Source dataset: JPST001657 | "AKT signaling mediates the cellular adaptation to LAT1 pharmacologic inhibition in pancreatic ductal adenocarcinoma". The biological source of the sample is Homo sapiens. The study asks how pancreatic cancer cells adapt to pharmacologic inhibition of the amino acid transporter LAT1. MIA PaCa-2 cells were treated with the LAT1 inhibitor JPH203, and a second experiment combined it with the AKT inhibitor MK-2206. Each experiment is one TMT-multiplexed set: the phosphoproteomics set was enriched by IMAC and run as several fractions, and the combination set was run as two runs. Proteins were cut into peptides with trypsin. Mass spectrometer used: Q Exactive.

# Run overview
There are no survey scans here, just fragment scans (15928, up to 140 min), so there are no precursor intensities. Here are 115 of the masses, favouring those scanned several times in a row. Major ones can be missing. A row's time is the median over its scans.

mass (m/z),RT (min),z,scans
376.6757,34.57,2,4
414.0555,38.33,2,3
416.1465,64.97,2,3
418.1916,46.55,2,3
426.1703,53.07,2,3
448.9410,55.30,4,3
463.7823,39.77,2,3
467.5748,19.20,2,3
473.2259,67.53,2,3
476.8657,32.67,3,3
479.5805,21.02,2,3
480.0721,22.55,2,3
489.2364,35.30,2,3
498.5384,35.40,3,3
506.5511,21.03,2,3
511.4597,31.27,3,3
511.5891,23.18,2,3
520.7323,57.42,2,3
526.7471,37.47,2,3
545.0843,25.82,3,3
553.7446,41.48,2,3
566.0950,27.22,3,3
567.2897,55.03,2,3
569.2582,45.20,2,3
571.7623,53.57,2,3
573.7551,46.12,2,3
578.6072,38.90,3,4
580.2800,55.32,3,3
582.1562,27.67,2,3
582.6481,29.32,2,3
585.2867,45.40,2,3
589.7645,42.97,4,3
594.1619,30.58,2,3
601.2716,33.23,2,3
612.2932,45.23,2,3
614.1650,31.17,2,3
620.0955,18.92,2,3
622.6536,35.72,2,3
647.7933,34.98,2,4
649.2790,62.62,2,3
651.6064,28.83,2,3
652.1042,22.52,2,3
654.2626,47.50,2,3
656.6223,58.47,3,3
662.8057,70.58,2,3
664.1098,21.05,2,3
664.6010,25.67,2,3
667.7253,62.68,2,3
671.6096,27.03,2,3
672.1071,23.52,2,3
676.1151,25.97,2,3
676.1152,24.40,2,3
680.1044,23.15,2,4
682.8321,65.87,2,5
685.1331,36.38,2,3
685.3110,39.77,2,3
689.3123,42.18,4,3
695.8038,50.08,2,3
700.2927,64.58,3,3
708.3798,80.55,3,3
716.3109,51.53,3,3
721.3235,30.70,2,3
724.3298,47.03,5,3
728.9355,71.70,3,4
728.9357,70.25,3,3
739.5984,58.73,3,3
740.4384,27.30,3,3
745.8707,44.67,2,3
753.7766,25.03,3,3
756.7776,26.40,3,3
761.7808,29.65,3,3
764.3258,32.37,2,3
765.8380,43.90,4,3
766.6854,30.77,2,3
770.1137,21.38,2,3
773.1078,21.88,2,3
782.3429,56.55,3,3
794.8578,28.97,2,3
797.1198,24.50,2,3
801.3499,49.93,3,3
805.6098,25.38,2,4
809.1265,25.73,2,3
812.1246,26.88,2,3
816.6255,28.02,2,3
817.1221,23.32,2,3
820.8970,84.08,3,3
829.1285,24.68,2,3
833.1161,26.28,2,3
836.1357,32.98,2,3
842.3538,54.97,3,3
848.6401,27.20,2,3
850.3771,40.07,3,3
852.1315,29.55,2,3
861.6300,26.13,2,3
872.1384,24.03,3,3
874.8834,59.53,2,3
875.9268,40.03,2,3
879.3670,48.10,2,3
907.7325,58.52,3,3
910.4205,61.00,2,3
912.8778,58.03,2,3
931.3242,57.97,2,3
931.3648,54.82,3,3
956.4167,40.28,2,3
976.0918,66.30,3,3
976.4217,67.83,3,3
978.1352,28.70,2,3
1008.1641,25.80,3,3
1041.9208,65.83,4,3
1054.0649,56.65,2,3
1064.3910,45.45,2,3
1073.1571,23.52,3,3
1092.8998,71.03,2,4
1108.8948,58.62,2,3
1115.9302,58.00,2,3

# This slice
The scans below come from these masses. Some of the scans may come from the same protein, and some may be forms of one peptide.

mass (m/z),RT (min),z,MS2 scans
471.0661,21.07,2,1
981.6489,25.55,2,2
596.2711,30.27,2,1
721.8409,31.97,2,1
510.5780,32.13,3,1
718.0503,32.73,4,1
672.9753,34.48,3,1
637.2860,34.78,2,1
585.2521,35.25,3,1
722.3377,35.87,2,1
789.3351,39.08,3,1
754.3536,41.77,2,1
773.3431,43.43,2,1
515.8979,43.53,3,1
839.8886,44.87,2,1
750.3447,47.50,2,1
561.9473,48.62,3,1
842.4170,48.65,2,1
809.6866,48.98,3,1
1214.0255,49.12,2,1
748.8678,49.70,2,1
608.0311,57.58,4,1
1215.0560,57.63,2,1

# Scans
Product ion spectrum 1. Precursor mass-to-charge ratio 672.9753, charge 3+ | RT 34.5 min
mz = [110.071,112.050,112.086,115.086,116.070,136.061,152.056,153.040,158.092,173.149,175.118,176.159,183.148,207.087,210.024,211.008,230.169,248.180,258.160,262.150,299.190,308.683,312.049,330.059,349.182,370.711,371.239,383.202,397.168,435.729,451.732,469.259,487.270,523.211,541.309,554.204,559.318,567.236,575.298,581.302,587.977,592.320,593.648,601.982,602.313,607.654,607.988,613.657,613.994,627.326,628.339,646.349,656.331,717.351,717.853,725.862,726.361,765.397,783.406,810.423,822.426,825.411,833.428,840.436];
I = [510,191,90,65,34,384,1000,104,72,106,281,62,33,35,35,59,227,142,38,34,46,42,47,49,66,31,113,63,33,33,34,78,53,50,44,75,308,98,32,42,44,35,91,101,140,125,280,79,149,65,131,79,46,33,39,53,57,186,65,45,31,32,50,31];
Possible sequences:
* [TMT6plex]-EREPEAAS[Phospho]SRGS[Phospho]PVR - about even
* [TMT6plex]-EREPEAAS[Phospho]S[Phospho]RGSPVR - less likely
* [TMT6plex]-EREPEAASS[Phospho]RGS[Phospho]PVR - less likely
Labelled peaks (top candidate):
y1: 175.12
y3: 371.24
b2++: 258.16
b5++: 435.73
y1-NH3: 158.09
y7-H3PO4++: 370.71
b3-NH3: 627.33
immonium R-NH3: 112.09
whole tag: 230.17

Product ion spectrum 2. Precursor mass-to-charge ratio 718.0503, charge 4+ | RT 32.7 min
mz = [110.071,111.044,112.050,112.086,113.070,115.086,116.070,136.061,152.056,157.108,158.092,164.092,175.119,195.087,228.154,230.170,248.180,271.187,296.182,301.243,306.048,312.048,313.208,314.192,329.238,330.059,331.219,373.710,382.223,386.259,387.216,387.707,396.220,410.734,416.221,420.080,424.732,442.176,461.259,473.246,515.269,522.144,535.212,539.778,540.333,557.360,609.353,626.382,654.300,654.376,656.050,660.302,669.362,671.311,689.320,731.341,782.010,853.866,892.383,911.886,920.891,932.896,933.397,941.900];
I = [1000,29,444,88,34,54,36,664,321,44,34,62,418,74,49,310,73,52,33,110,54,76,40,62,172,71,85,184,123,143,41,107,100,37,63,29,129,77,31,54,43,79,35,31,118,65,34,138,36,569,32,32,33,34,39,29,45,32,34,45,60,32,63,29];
Possible sequences:
* [TMT6plex]-VGPGNHGTEGS[Phospho]GGERHSDTDS[Phospho]DRR - about even
* [TMT6plex]-VGPGNHGT[Phospho]EGSGGERHSDTDS[Phospho]DRR - less likely
* [TMT6plex]-VGPGNHGTEGSGGERHS[Phospho]DTDS[Phospho]DRR - less likely
* [TMT6plex]-VGPGNHGTEGS[Phospho]GGERHSDT[Phospho]DSDRR - less likely
Labelled peaks (top candidate):
y1: 175.12
y2: 331.22
b1: 329.24
b2: 386.26
b4: 540.33
b5: 654.38
b6++: 396.22
b7++: 424.73
b9++: 539.78
y1-H2O: 157.11
y1-NH3: 158.09
y2-H2O: 313.21
y2-NH3: 314.19
y4-H3PO4: 515.27
y6-H3PO4: 731.34
y8-H3PO4: 933.40
b6-H2O++: 387.22
b6-NH3++: 387.71
b7-NH3++: 416.22
a1: 301.24
a5: 626.38
int HG: 195.09
immonium H: 110.07
immonium R-NH3: 112.09
whole tag: 230.17

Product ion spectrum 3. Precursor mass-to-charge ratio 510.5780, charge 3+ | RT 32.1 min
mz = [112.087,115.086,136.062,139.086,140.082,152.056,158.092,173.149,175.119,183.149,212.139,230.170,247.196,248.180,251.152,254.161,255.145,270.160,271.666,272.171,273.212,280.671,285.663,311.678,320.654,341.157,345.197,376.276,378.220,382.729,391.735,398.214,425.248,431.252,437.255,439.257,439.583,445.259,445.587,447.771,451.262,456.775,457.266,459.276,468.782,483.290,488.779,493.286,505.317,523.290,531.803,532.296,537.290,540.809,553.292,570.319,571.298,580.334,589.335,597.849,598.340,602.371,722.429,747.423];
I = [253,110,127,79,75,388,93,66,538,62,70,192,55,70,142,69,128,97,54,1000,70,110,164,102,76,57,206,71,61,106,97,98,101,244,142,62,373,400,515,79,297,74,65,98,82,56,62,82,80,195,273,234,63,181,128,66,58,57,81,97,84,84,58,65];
Possible sequences:
* [TMT6plex]-DRS[Phospho]PIRGS[Phospho]PR - highly likely
Labelled peaks:
y1: 175.12
y2: 272.17
b1: 345.20
b2++: 251.15
y1-NH3: 158.09
y2-H2O: 254.16
y2-NH3: 255.15
y4-H3PO4: 398.21
y7-H3PO4++: 382.73
b2-H2O: 483.29
b3-H3PO4: 570.32
b3-H3PO4++: 285.66
b6-H3PO4++: 468.78
immonium R-NH3: 112.09
whole tag: 230.17

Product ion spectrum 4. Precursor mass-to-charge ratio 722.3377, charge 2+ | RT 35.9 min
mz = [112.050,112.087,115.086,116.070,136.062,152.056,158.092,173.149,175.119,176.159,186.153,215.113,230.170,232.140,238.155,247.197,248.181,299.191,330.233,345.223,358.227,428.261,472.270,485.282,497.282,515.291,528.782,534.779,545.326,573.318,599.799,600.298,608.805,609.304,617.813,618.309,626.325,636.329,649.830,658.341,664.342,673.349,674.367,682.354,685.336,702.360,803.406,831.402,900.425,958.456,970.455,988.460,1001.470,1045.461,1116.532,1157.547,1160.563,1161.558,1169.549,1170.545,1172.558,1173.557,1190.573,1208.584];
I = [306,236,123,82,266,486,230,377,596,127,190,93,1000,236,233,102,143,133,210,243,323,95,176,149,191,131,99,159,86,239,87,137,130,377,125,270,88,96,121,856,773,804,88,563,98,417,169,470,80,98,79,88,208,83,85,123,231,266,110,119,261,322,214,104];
Possible sequences:
* [TMT6plex]-QNTEEST[Phospho]IGR - highly likely
* [TMT6plex]-QNTEES[Phospho]TIGR - less likely
Labelled peaks (top candidate):
y1: 175.12
y2: 232.14
y3: 345.22
b1: 358.23
b2: 472.27
b3: 573.32
b4: 702.36
b5: 831.40
y1-NH3: 158.09
y2-NH3: 215.11
y4-H3PO4: 428.26
y5-H3PO4: 515.29
y9-H3PO4: 988.46
b4-NH3: 685.34
b6-H2O: 900.43
b7-H3PO4: 1001.47
a1: 330.23
a3: 545.33
a4: 674.37
a5: 803.41
parent-H3PO4++: 673.35
immonium R-NH3: 112.09
whole tag: 230.17

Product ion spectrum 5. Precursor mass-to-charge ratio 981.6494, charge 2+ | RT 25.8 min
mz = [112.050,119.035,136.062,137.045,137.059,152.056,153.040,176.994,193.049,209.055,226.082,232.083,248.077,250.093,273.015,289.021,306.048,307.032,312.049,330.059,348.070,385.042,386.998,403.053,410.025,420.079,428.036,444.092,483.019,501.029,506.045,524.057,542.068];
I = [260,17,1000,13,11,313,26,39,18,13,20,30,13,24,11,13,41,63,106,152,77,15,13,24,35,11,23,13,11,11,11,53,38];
Possible sequences: unknown

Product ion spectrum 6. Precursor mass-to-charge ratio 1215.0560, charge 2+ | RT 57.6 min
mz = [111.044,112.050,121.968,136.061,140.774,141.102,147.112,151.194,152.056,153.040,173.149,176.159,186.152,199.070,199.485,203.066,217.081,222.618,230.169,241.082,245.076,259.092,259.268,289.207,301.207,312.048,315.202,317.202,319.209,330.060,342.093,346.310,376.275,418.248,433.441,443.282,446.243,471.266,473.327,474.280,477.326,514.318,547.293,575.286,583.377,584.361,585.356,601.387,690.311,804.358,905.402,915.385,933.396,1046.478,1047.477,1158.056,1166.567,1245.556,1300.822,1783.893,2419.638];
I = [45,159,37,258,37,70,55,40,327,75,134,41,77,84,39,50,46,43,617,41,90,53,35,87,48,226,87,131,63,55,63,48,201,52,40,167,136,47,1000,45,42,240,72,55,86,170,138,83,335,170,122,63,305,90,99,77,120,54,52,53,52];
Possible sequences:
* [TMT6plex]-SEEDNEIES[Phospho]EEEVQPK[TMT6plex] - almost certain
Labelled peaks:
y1: 376.28
y2: 473.33
y3: 601.39
b1: 317.20
b2: 446.24
b3: 575.29
b4: 690.31
b5: 804.36
b6: 933.40
b7: 1046.48
y3-H2O: 583.38
y3-NH3: 584.36
b6-H2O: 915.39
a1: 289.21
a2: 418.25
a3: 547.29
a6: 905.40
whole tag: 230.17
b7 M+1: 1047.48

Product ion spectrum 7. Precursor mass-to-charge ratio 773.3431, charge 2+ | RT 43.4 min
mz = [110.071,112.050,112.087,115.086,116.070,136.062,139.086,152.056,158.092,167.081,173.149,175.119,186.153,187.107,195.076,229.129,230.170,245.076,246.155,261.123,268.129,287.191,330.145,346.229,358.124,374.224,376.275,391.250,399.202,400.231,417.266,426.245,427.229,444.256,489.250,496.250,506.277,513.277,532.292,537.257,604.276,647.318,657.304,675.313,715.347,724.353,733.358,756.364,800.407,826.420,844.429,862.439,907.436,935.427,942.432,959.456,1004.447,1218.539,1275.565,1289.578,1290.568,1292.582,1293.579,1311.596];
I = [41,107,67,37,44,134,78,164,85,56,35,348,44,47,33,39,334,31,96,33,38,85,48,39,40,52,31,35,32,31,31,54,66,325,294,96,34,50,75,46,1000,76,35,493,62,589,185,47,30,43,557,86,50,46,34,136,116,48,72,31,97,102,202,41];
Possible sequences:
* [TMT6plex]-GSDDAPYS[Phospho]PTAR - almost certain
Labelled peaks:
y1: 175.12
y2: 246.16
y4: 444.26
b1: 287.19
b2: 374.22
b3: 489.25
b4: 604.28
b5: 675.31
b7: 935.43
y1-NH3: 158.09
y2-NH3: 229.13
y4-H2O: 426.25
y4-NH3: 427.23
y5-H3PO4: 513.28
y8-H3PO4: 844.43
y9-H3PO4: 959.46
b5-H2O: 657.30
b8-H3PO4: 1004.45
a2: 346.23
a5: 647.32
a7: 907.44
parent-H3PO4++: 724.35
int PY: 261.12
immonium R-NH3: 112.09
whole tag: 230.17

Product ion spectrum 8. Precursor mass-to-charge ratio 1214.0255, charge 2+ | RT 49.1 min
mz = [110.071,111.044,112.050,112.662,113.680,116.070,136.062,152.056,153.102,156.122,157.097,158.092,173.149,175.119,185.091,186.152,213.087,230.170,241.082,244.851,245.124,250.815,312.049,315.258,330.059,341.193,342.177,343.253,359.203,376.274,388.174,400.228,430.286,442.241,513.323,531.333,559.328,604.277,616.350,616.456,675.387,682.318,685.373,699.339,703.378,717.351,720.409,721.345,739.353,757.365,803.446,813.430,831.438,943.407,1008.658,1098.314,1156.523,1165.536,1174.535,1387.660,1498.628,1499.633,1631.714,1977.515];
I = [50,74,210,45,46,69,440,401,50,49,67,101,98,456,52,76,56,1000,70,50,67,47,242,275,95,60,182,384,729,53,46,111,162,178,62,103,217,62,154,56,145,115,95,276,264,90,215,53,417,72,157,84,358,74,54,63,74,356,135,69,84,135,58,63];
Possible sequences:
* [TMT6plex]-LSEGSQPAEEEEDQET[Phospho]PSR - almost certain
Labelled peaks:
y1: 175.12
y3: 359.20
b1: 343.25
b2: 430.29
b3: 559.33
b4: 616.35
b5: 703.38
b6: 831.44
y1-NH3: 158.09
y2-NH3: 245.12
y3-H2O: 341.19
y3-NH3: 342.18
y4-H3PO4: 442.24
y6-H3PO4: 699.34
y8-H3PO4: 943.41
y13-H3PO4: 1498.63
b5-H2O: 685.37
b6-H2O: 813.43
a1: 315.26
a3: 531.33
a5: 675.39
a6: 803.45
int PS-CO: 157.10
int PS: 185.09
whole tag: 230.17
y13-H3PO4 M+1: 1499.63

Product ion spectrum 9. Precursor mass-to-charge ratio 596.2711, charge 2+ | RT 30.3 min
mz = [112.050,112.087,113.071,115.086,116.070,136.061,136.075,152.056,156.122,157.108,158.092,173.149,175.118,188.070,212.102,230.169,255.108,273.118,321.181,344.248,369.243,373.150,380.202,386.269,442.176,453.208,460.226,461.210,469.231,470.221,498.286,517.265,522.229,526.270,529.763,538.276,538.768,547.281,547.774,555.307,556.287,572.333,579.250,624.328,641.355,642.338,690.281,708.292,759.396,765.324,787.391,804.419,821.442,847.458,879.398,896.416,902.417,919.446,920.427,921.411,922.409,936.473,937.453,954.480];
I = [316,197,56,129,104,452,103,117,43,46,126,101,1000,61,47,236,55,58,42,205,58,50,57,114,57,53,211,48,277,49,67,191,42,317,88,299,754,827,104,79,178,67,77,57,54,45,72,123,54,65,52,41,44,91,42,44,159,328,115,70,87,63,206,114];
Possible sequences:
* [TMT6plex]-REGS[Phospho]YDR - almost certain
Labelled peaks:
y1: 175.12
y3: 453.21
b1: 386.27
b3: 572.33
y1-H2O: 157.11
y1-NH3: 158.09
y2-NH3: 273.12
y4-H3PO4: 522.23
y5-H3PO4: 579.25
y6-H3PO4: 708.29
b2-NH3: 498.29
b3-NH3: 555.31
b4-H3PO4: 641.36
b4-H3PO4++: 321.18
b5-H3PO4: 804.42
b6-H3PO4: 919.45
b6-H3PO4++: 460.23
parent-H3PO4++: 547.28
immonium R-NH3: 112.09
immonium Y: 136.08
whole tag: 230.17

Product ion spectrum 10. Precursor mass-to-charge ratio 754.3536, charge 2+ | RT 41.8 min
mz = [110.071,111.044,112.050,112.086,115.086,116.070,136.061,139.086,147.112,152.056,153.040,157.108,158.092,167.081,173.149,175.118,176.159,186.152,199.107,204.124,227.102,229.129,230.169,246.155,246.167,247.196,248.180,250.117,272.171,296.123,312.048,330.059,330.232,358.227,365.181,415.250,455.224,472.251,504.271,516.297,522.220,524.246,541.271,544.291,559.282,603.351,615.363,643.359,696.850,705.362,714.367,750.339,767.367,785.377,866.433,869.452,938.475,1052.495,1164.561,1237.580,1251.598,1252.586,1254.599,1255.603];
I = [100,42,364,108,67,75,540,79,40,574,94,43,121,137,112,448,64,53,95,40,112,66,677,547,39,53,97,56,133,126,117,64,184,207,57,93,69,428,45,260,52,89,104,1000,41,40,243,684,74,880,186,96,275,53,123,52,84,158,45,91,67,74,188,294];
Possible sequences:
* [TMT6plex]-QGEVPES[Phospho]PEAR - almost certain
Labelled peaks:
y1: 175.12
y2: 246.16
y4: 472.25
b1: 358.23
b2: 415.25
b3: 544.29
b4: 643.36
b6: 869.45
y1-H2O: 157.11
y1-NH3: 158.09
y2-NH3: 229.13
y4-NH3: 455.22
y5-H3PO4: 541.27
y7-H3PO4: 767.37
y8-H3PO4: 866.43
y10-H3PO4: 1052.50
b7-H3PO4: 938.48
b9-H3PO4: 1164.56
a1: 330.23
a3: 516.30
a4: 615.36
parent-H3PO4++: 705.36
int PE-CO: 199.11
int PE: 227.10
immonium R-NH3: 112.09
whole tag: 230.17

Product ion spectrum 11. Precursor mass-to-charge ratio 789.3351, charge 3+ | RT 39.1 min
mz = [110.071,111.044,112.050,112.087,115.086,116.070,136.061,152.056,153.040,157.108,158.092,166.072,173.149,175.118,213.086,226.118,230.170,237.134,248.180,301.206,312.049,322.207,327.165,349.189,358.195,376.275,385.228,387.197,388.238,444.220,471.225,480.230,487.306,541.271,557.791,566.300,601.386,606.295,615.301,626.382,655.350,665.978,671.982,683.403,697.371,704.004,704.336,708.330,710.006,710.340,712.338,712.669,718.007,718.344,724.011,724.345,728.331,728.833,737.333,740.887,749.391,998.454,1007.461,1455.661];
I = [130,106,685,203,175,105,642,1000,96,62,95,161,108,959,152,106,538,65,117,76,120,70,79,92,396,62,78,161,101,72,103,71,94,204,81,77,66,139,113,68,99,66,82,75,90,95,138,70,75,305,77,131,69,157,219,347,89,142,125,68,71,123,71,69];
Possible sequences:
* [TMT6plex]-ASVRGS[Phospho]SEEDEDART[Phospho]PDR - highly likely
* [TMT6plex]-ASVRGSS[Phospho]EEDEDART[Phospho]PDR - less likely
Labelled peaks (top candidate):
y1: 175.12
y3: 387.20
b1: 301.21
b2: 388.24
b3: 487.31
b4++: 322.21
y1-H2O: 157.11
y1-NH3: 158.09
y6-H3PO4: 697.37
y6-H3PO4++: 349.19
y8-H3PO4++: 471.23
b4-NH3: 626.38
b5-NH3: 683.40
b6-H3PO4++: 385.23
b9-H3PO4++: 557.79
b10-H3PO4++: 615.30
b12-H3PO4++: 737.33
immonium R-NH3: 112.09
whole tag: 230.17

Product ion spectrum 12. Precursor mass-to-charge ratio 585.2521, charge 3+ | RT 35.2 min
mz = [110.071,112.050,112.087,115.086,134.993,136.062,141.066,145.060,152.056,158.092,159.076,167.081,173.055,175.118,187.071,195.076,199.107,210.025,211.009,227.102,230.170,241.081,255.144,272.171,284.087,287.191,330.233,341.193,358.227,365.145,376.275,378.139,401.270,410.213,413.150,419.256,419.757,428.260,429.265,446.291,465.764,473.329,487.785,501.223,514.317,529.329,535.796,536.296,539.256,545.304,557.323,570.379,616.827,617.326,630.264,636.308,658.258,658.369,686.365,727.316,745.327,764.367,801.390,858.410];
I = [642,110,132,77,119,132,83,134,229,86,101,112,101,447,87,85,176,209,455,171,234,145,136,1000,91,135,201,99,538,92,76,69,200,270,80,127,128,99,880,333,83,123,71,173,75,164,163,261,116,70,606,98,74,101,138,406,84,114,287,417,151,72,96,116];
Possible sequences:
* [TMT6plex]-GAAQEN[Deamidated]GAPEC[Carbamidomethyl]S[Phospho]PR - highly likely
Labelled peaks:
y1: 175.12
y2: 272.17
y6++: 413.15
b1: 287.19
b2: 358.23
b3: 429.27
b4: 557.32
b5: 686.37
b6: 801.39
b7: 858.41
y1-NH3: 158.09
y2-NH3: 255.14
y3-H3PO4: 341.19
y4-H3PO4: 501.22
y5-H3PO4: 630.26
y6-H3PO4: 727.32
a2: 330.23
a3: 401.27
a4: 529.33
a5: 658.37
int N[Deamidated]G-CO: 145.06
int N[Deamidated]G: 173.06
int PE-CO: 199.11
int PE: 227.10
immonium R-NH3: 112.09
whole tag: 230.17

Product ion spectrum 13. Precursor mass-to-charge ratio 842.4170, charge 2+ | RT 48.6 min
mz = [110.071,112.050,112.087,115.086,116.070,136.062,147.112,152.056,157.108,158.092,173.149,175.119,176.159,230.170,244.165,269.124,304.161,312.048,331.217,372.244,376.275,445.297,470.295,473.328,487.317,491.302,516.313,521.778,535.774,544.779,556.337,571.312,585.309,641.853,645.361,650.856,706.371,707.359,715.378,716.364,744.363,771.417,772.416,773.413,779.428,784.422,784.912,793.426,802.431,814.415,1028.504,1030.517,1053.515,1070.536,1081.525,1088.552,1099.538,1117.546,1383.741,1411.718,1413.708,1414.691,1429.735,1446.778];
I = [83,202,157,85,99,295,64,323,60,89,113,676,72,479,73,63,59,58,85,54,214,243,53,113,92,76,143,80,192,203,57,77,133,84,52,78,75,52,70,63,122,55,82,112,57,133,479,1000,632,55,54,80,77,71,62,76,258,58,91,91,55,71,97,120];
Possible sequences:
* [TMT6plex]-TRS[Phospho]QEQEVLER - almost certain
Labelled peaks:
y1: 175.12
y2: 304.16
y4: 516.31
y5: 645.36
y6: 773.41
y8: 1030.52
b1: 331.22
b2: 487.32
y1-H2O: 157.11
y1-NH3: 158.09
y9-H3PO4: 1099.54
b2-NH3: 470.30
b3-H3PO4: 556.34
b7-H3PO4: 1070.54
b7-H3PO4++: 535.77
b8-H3PO4++: 585.31
b9-H3PO4++: 641.85
b10-H3PO4++: 706.37
parent-H3PO4++: 793.43
immonium R-NH3: 112.09
whole tag: 230.17

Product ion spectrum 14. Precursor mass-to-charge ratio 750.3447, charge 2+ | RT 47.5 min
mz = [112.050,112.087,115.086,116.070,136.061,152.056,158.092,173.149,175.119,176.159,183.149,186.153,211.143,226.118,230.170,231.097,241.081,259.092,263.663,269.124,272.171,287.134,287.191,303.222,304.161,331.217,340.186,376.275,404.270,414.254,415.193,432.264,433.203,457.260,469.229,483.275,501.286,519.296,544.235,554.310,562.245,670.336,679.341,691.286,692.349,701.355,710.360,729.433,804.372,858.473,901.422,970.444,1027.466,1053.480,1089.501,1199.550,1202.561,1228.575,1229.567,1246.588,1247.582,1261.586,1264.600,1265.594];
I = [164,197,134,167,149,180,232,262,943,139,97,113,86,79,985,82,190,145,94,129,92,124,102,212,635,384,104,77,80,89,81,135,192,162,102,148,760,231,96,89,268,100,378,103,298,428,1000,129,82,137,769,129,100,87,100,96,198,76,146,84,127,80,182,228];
Possible sequences:
* [TMT6plex]-TTS[Phospho]PLEEEER - almost certain
Labelled peaks:
y1: 175.12
y2: 304.16
y3: 433.20
y4: 562.25
y5: 691.29
y6: 804.37
y7: 901.42
b1: 331.22
b2: 432.26
y1-NH3: 158.09
y2-NH3: 287.13
y3-H2O: 415.19
y4-H2O: 544.24
y8-H3PO4: 970.44
b2-H2O: 414.25
b3-H3PO4: 501.29
a1: 303.22
a2: 404.27
parent-H3PO4++: 701.36
int PL-CO: 183.15
int PL: 211.14
int EE-CO: 231.10
int EE-H2O: 241.08
int EE: 259.09
int PLE: 340.19
int PLEE: 469.23
immonium R-NH3: 112.09
whole tag: 230.17

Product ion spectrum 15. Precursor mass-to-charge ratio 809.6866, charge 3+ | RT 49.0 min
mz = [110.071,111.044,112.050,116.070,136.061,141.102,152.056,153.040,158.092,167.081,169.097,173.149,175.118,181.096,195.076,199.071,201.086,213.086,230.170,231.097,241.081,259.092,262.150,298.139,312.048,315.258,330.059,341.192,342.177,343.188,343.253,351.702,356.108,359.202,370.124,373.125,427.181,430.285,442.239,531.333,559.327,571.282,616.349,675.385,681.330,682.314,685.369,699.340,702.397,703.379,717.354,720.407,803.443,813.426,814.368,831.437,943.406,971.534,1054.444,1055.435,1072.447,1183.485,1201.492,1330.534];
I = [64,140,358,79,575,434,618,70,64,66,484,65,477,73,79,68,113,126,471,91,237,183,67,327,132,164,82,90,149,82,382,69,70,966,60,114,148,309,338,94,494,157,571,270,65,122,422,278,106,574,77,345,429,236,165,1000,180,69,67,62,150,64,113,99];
The same neutral mass as scan 8, in a different charge state and at about the same time. Recurring here: scan 8's b1, b2, b3, b4, b5, b6, y1 and y3.
Possible sequences:
* [TMT6plex]-LSEGSQPAEEEEDQET[Phospho]PSR - almost certain
Labelled peaks:
y1: 175.12
y2: 262.15
y3: 359.20
b1: 343.25
b2: 430.29
b3: 559.33
b4: 616.35
b5: 703.38
b6: 831.44
y1-NH3: 158.09
y3-H2O: 341.19
y3-NH3: 342.18
y4-H3PO4: 442.24
y5-H3PO4: 571.28
y6-H3PO4: 699.34
y7-H3PO4: 814.37
y8-H3PO4: 943.41
y9-H3PO4: 1072.45
y10-H3PO4: 1201.49
y11-H3PO4: 1330.53
b5-H2O: 685.37
b6-H2O: 813.43
a1: 315.26
a3: 531.33
a5: 675.39
a6: 803.44
int PA-CO: 141.10
int PA: 169.10
int AE: 201.09
int EE-CO: 231.10
int EE-H2O: 241.08
int EE: 259.09
int PAE: 298.14
int PAEE: 427.18
whole tag: 230.17

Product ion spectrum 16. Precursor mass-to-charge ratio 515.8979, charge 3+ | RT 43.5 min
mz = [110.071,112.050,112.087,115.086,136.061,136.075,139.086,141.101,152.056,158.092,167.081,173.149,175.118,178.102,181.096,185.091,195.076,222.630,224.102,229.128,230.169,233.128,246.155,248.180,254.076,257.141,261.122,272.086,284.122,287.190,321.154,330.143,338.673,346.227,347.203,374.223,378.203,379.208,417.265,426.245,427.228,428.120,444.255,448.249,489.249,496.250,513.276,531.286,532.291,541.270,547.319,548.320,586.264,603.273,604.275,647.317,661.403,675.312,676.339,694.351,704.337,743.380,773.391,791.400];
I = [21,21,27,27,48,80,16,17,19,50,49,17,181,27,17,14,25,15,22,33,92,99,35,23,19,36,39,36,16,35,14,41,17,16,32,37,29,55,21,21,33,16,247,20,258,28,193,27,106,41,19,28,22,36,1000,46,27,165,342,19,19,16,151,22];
Same neutral mass as scan 7, at another charge and at about the same time. The peaks in common include that scan's b1, b2, b3, b4, b5, y1, y2 and y4.
Possible sequences:
* [TMT6plex]-GSDDAPYS[Phospho]PTAR - almost certain
Labelled peaks:
y1: 175.12
y2: 246.16
y3: 347.20
y4: 444.26
y4++: 222.63
b1: 287.19
b2: 374.22
b3: 489.25
b4: 604.28
b5: 675.31
y1-NH3: 158.09
y2-NH3: 229.13
y4-H2O: 426.25
y4-NH3: 427.23
y5-H3PO4: 513.28
y5-H3PO4++: 257.14
y6-H3PO4: 676.34
y6-H3PO4++: 338.67
y7-H3PO4: 773.39
b4-H2O: 586.26
a2: 346.23
a5: 647.32
int PY-CO: 233.13
int PY: 261.12
int DAP: 284.12
int PYS[Phospho]: 428.12
immonium R-NH3: 112.09
immonium Y: 136.08
whole tag: 230.17

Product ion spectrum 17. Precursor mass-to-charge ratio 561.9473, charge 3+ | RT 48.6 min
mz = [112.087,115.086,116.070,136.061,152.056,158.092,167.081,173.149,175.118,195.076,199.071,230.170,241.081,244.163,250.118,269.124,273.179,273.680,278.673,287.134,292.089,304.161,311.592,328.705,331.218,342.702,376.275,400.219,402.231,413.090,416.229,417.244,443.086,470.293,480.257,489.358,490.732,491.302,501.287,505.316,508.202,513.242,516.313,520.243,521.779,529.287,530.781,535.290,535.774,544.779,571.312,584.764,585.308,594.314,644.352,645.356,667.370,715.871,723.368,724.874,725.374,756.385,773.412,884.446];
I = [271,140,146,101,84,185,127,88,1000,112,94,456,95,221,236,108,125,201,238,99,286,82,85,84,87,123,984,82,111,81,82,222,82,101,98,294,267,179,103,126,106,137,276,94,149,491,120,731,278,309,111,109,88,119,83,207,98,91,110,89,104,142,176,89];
Same neutral mass as scan 13, at another charge and at about the same time. Recurring here: that scan's b1, y1, y2, y4, y5 and y6.
Possible sequences:
* [TMT6plex]-TRS[Phospho]QEQEVLER - almost certain
Labelled peaks:
y1: 175.12
y2: 304.16
y3: 417.24
y4: 516.31
y5: 645.36
y6: 773.41
b1: 331.22
b2++: 244.16
b6++: 520.24
b7++: 584.76
y1-NH3: 158.09
y2-NH3: 287.13
y3-NH3: 400.22
y6-NH3: 756.39
y7-H2O: 884.45
b2-NH3: 470.29
b3-H3PO4++: 278.67
b4-H3PO4++: 342.70
b7-H3PO4++: 535.77
b8-H3PO4++: 585.31
parent-H3PO4+++: 529.29
immonium R-NH3: 112.09
whole tag: 230.17

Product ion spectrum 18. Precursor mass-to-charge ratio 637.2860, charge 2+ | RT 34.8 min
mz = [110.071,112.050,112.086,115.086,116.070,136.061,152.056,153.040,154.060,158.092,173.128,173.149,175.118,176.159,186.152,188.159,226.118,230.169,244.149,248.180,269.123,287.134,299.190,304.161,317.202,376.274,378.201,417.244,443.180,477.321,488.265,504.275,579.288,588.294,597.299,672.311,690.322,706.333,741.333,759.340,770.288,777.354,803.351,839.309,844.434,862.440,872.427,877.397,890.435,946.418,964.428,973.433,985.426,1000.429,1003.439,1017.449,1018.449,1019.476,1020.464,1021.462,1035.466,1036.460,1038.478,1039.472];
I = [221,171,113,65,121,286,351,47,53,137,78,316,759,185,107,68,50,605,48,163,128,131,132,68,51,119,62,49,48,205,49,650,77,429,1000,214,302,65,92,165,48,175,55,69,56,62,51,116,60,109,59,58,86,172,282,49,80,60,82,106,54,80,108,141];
Possible sequences:
* [TMT6plex]-S[Phospho]GNSDSIER - highly likely
* [TMT6plex]-SGNS[Phospho]DSIER - less likely
Labelled peaks (top candidate):
y1: 175.12
y2: 304.16
y3: 417.24
y4: 504.28
y6: 706.33
y8: 877.40
b5: 770.29
y1-NH3: 158.09
y2-NH3: 287.13
y7-NH3: 803.35
b5-H3PO4: 672.31
b6-H3PO4: 759.34
b6-H2O: 839.31
b7-H3PO4: 872.43
parent-H3PO4++: 588.29
immonium R-NH3: 112.09
whole tag: 230.17

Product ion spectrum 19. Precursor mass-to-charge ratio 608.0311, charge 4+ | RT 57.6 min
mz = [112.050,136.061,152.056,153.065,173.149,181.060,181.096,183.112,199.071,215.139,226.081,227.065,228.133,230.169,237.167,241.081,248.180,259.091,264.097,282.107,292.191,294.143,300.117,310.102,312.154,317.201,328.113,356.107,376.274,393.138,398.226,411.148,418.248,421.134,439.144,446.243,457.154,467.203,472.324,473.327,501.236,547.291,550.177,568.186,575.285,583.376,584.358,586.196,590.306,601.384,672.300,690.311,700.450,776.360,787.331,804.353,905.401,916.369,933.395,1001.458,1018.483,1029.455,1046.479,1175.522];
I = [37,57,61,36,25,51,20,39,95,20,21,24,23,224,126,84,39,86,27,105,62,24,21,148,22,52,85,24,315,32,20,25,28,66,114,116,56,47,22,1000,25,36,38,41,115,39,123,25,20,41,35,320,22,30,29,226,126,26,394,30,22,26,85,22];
Same neutral mass as scan 6, in a different charge state and at about the same time. The peaks in common include that scan's b3, b4, b5, b6, b7, y1, y2 and y3.
Possible sequences:
* [TMT6plex]-SEEDNEIES[Phospho]EEEVQPK[TMT6plex] - almost certain
Labelled peaks:
y1: 376.27
y2: 473.33
y2++: 237.17
y3: 601.38
y4: 700.45
b1: 317.20
b2: 446.24
b3: 575.29
b4: 690.31
b5: 804.35
b6: 933.40
b7: 1046.48
b8: 1175.52
y3-H2O: 583.38
y3-NH3: 584.36
b4-H2O: 672.30
b5-NH3: 787.33
b6-NH3: 916.37
b7-NH3: 1029.46
a2: 418.25
a3: 547.29
a5: 776.36
a6: 905.40
a7: 1018.48
int VQ: 228.13
int EE-H2O: 241.08
int EE: 259.09
whole tag: 230.17

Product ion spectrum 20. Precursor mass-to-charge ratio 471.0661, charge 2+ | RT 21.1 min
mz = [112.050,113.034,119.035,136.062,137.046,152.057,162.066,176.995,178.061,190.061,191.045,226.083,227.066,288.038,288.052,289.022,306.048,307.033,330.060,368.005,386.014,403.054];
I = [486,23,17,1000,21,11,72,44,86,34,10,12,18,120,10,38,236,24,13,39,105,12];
Possible sequences: unassigned

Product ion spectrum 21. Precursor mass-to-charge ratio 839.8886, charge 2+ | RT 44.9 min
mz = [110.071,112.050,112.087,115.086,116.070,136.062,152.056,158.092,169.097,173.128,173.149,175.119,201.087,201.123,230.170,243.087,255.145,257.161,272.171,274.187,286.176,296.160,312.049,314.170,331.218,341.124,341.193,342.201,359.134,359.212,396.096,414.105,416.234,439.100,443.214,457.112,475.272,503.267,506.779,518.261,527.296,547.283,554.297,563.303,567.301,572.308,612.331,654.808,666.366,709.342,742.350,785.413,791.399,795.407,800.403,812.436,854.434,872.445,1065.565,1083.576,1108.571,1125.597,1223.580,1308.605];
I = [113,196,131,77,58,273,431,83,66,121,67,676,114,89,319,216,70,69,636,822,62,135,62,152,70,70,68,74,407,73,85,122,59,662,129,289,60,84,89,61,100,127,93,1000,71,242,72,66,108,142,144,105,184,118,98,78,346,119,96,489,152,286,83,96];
Possible sequences:
* [TMT6plex]-EGSHS[Phospho]PLDSADVR - almost certain
Labelled peaks:
y1: 175.12
y2: 274.19
y5: 547.28
y8: 872.45
b1: 359.21
b2: 416.23
b3: 503.27
y1-NH3: 158.09
y2-NH3: 257.16
y8-H2O: 854.43
b5-H3PO4: 709.34
a1: 331.22
a3: 475.27
immonium H: 110.07
immonium R-NH3: 112.09
whole tag: 230.17

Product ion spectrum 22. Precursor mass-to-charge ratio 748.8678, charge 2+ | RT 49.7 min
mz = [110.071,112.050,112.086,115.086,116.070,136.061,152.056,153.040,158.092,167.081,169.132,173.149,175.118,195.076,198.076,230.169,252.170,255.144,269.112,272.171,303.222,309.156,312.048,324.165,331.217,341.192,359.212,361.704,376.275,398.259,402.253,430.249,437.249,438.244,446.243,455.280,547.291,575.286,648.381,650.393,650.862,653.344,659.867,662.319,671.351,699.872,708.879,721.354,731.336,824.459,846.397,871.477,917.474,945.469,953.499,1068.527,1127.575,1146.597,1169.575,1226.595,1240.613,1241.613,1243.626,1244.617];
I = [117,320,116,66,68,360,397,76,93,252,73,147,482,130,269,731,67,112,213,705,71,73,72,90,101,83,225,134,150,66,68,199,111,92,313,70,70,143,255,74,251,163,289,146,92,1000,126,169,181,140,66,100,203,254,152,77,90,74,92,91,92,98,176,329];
Possible sequences:
* [TMT6plex]-TDESSPVLS[Phospho]PR - highly likely
Labelled peaks:
y1: 175.12
y2: 272.17
b1: 331.22
b2: 446.24
b3: 575.29
b4: 662.32
b6: 846.40
b7: 945.47
y1-NH3: 158.09
y2-NH3: 255.14
y3-H3PO4: 341.19
y6-H3PO4: 650.39
y8-H3PO4: 824.46
y9-H3PO4: 953.50
y10-H3PO4: 1068.53
b5-H2O: 731.34
b9-H3PO4: 1127.58
a1: 303.22
a3: 547.29
a7: 917.47
parent-H3PO4++: 699.87
immonium R-NH3: 112.09
whole tag: 230.17

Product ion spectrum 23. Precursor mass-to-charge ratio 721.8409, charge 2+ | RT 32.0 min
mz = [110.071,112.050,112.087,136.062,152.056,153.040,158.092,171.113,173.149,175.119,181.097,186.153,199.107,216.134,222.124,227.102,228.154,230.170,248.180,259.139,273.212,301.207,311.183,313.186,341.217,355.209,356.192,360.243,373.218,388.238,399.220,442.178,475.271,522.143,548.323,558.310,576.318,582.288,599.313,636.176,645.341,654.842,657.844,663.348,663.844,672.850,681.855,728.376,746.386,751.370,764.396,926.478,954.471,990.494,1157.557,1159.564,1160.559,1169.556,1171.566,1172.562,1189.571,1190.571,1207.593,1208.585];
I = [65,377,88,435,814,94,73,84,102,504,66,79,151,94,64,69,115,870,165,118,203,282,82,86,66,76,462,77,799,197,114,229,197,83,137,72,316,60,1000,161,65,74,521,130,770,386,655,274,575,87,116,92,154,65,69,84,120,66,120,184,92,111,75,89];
Possible sequences:
* [TMT6plex]-ASSTST[Phospho]PEPTR - highly likely
Labelled peaks:
y1: 175.12
y3: 373.22
y5: 599.31
b1: 301.21
b2: 388.24
b3: 475.27
b4: 576.32
b5: 663.35
y1-NH3: 158.09
y2-NH3: 259.14
y3-H2O: 355.21
y3-NH3: 356.19
y5-NH3: 582.29
b4-H2O: 558.31
b5-H2O: 645.34
b6-H3PO4: 746.39
a1: 273.21
a2: 360.24
a4: 548.32
parent-H3PO4++: 672.85
immonium R-NH3: 112.09
whole tag: 230.17

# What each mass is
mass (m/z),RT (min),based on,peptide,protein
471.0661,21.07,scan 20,unknown,-
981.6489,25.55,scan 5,unknown,-
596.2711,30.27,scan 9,[TMT6plex]-REGS[Phospho]YDR,NCOA5
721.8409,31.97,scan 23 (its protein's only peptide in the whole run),[TMT6plex]-ASSTST[Phospho]PEPTR,ENAH (rests on one peptide)
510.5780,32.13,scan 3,[TMT6plex]-DRS[Phospho]PIRGS[Phospho]PR,NCOA5
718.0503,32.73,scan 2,[TMT6plex]-VGPGNHGTEGS[Phospho]GGERHSDTDS[Phospho]DRR (site uncertain),SEC62
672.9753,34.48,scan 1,[TMT6plex]-EREPEAAS[Phospho]SRGS[Phospho]PVR (site uncertain),USP39
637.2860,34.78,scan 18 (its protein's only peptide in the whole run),[TMT6plex]-S[Phospho]GNSDSIER (site uncertain),APTX (rests on one peptide)
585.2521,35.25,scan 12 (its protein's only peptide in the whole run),[TMT6plex]-GAAQEN[Deamidated]GAPEC[Carbamidomethyl]S[Phospho]PR,JADE1 (rests on one peptide)
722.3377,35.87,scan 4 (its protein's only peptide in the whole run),[TMT6plex]-QNTEEST[Phospho]IGR (site uncertain),SLC39A10 (rests on one peptide)
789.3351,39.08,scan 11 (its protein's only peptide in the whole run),[TMT6plex]-ASVRGS[Phospho]SEEDEDART[Phospho]PDR (site uncertain),LEMD2 (rests on one peptide)
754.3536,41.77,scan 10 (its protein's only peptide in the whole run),[TMT6plex]-QGEVPES[Phospho]PEAR,SP140L (rests on one peptide)
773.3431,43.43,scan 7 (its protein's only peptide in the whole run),[TMT6plex]-GSDDAPYS[Phospho]PTAR,PHF2 (rests on one peptide)
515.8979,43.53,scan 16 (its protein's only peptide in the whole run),[TMT6plex]-GSDDAPYS[Phospho]PTAR,PHF2 (rests on one peptide)
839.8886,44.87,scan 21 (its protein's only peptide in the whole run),[TMT6plex]-EGSHS[Phospho]PLDSADVR,GPSM1 (rests on one peptide)
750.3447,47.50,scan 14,[TMT6plex]-TTS[Phospho]PLEEEER,ACIN1
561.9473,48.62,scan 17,[TMT6plex]-TRS[Phospho]QEQEVLER,ACIN1
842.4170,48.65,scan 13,[TMT6plex]-TRS[Phospho]QEQEVLER,ACIN1
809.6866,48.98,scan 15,[TMT6plex]-LSEGSQPAEEEEDQET[Phospho]PSR,ACIN1
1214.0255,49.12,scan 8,[TMT6plex]-LSEGSQPAEEEEDQET[Phospho]PSR,ACIN1
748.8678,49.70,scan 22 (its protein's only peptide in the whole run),[TMT6plex]-TDESSPVLS[Phospho]PR,POC5 (rests on one peptide)
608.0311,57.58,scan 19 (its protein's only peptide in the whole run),[TMT6plex]-SEEDNEIES[Phospho]EEEVQPK[TMT6plex],MSH6 (rests on one peptide)
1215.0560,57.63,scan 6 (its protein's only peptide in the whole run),[TMT6plex]-SEEDNEIES[Phospho]EEEVQPK[TMT6plex],MSH6 (rests on one peptide)

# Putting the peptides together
- Scans 3 and 9: 2 peptides of Nuclear receptor coactivator 5 (NCOA5, Q9HCD5). These scans cover residues 27-36 and 123-129 of its 579 residues.
- Scans 8, 13, 14, 15 and 17: 3 peptides of Apoptotic chromatin condensation inducer in the nucleus (ACIN1, Q9UKV3). These scans cover residues 239-257, 326-336 and 363-372 of its 1341 residues.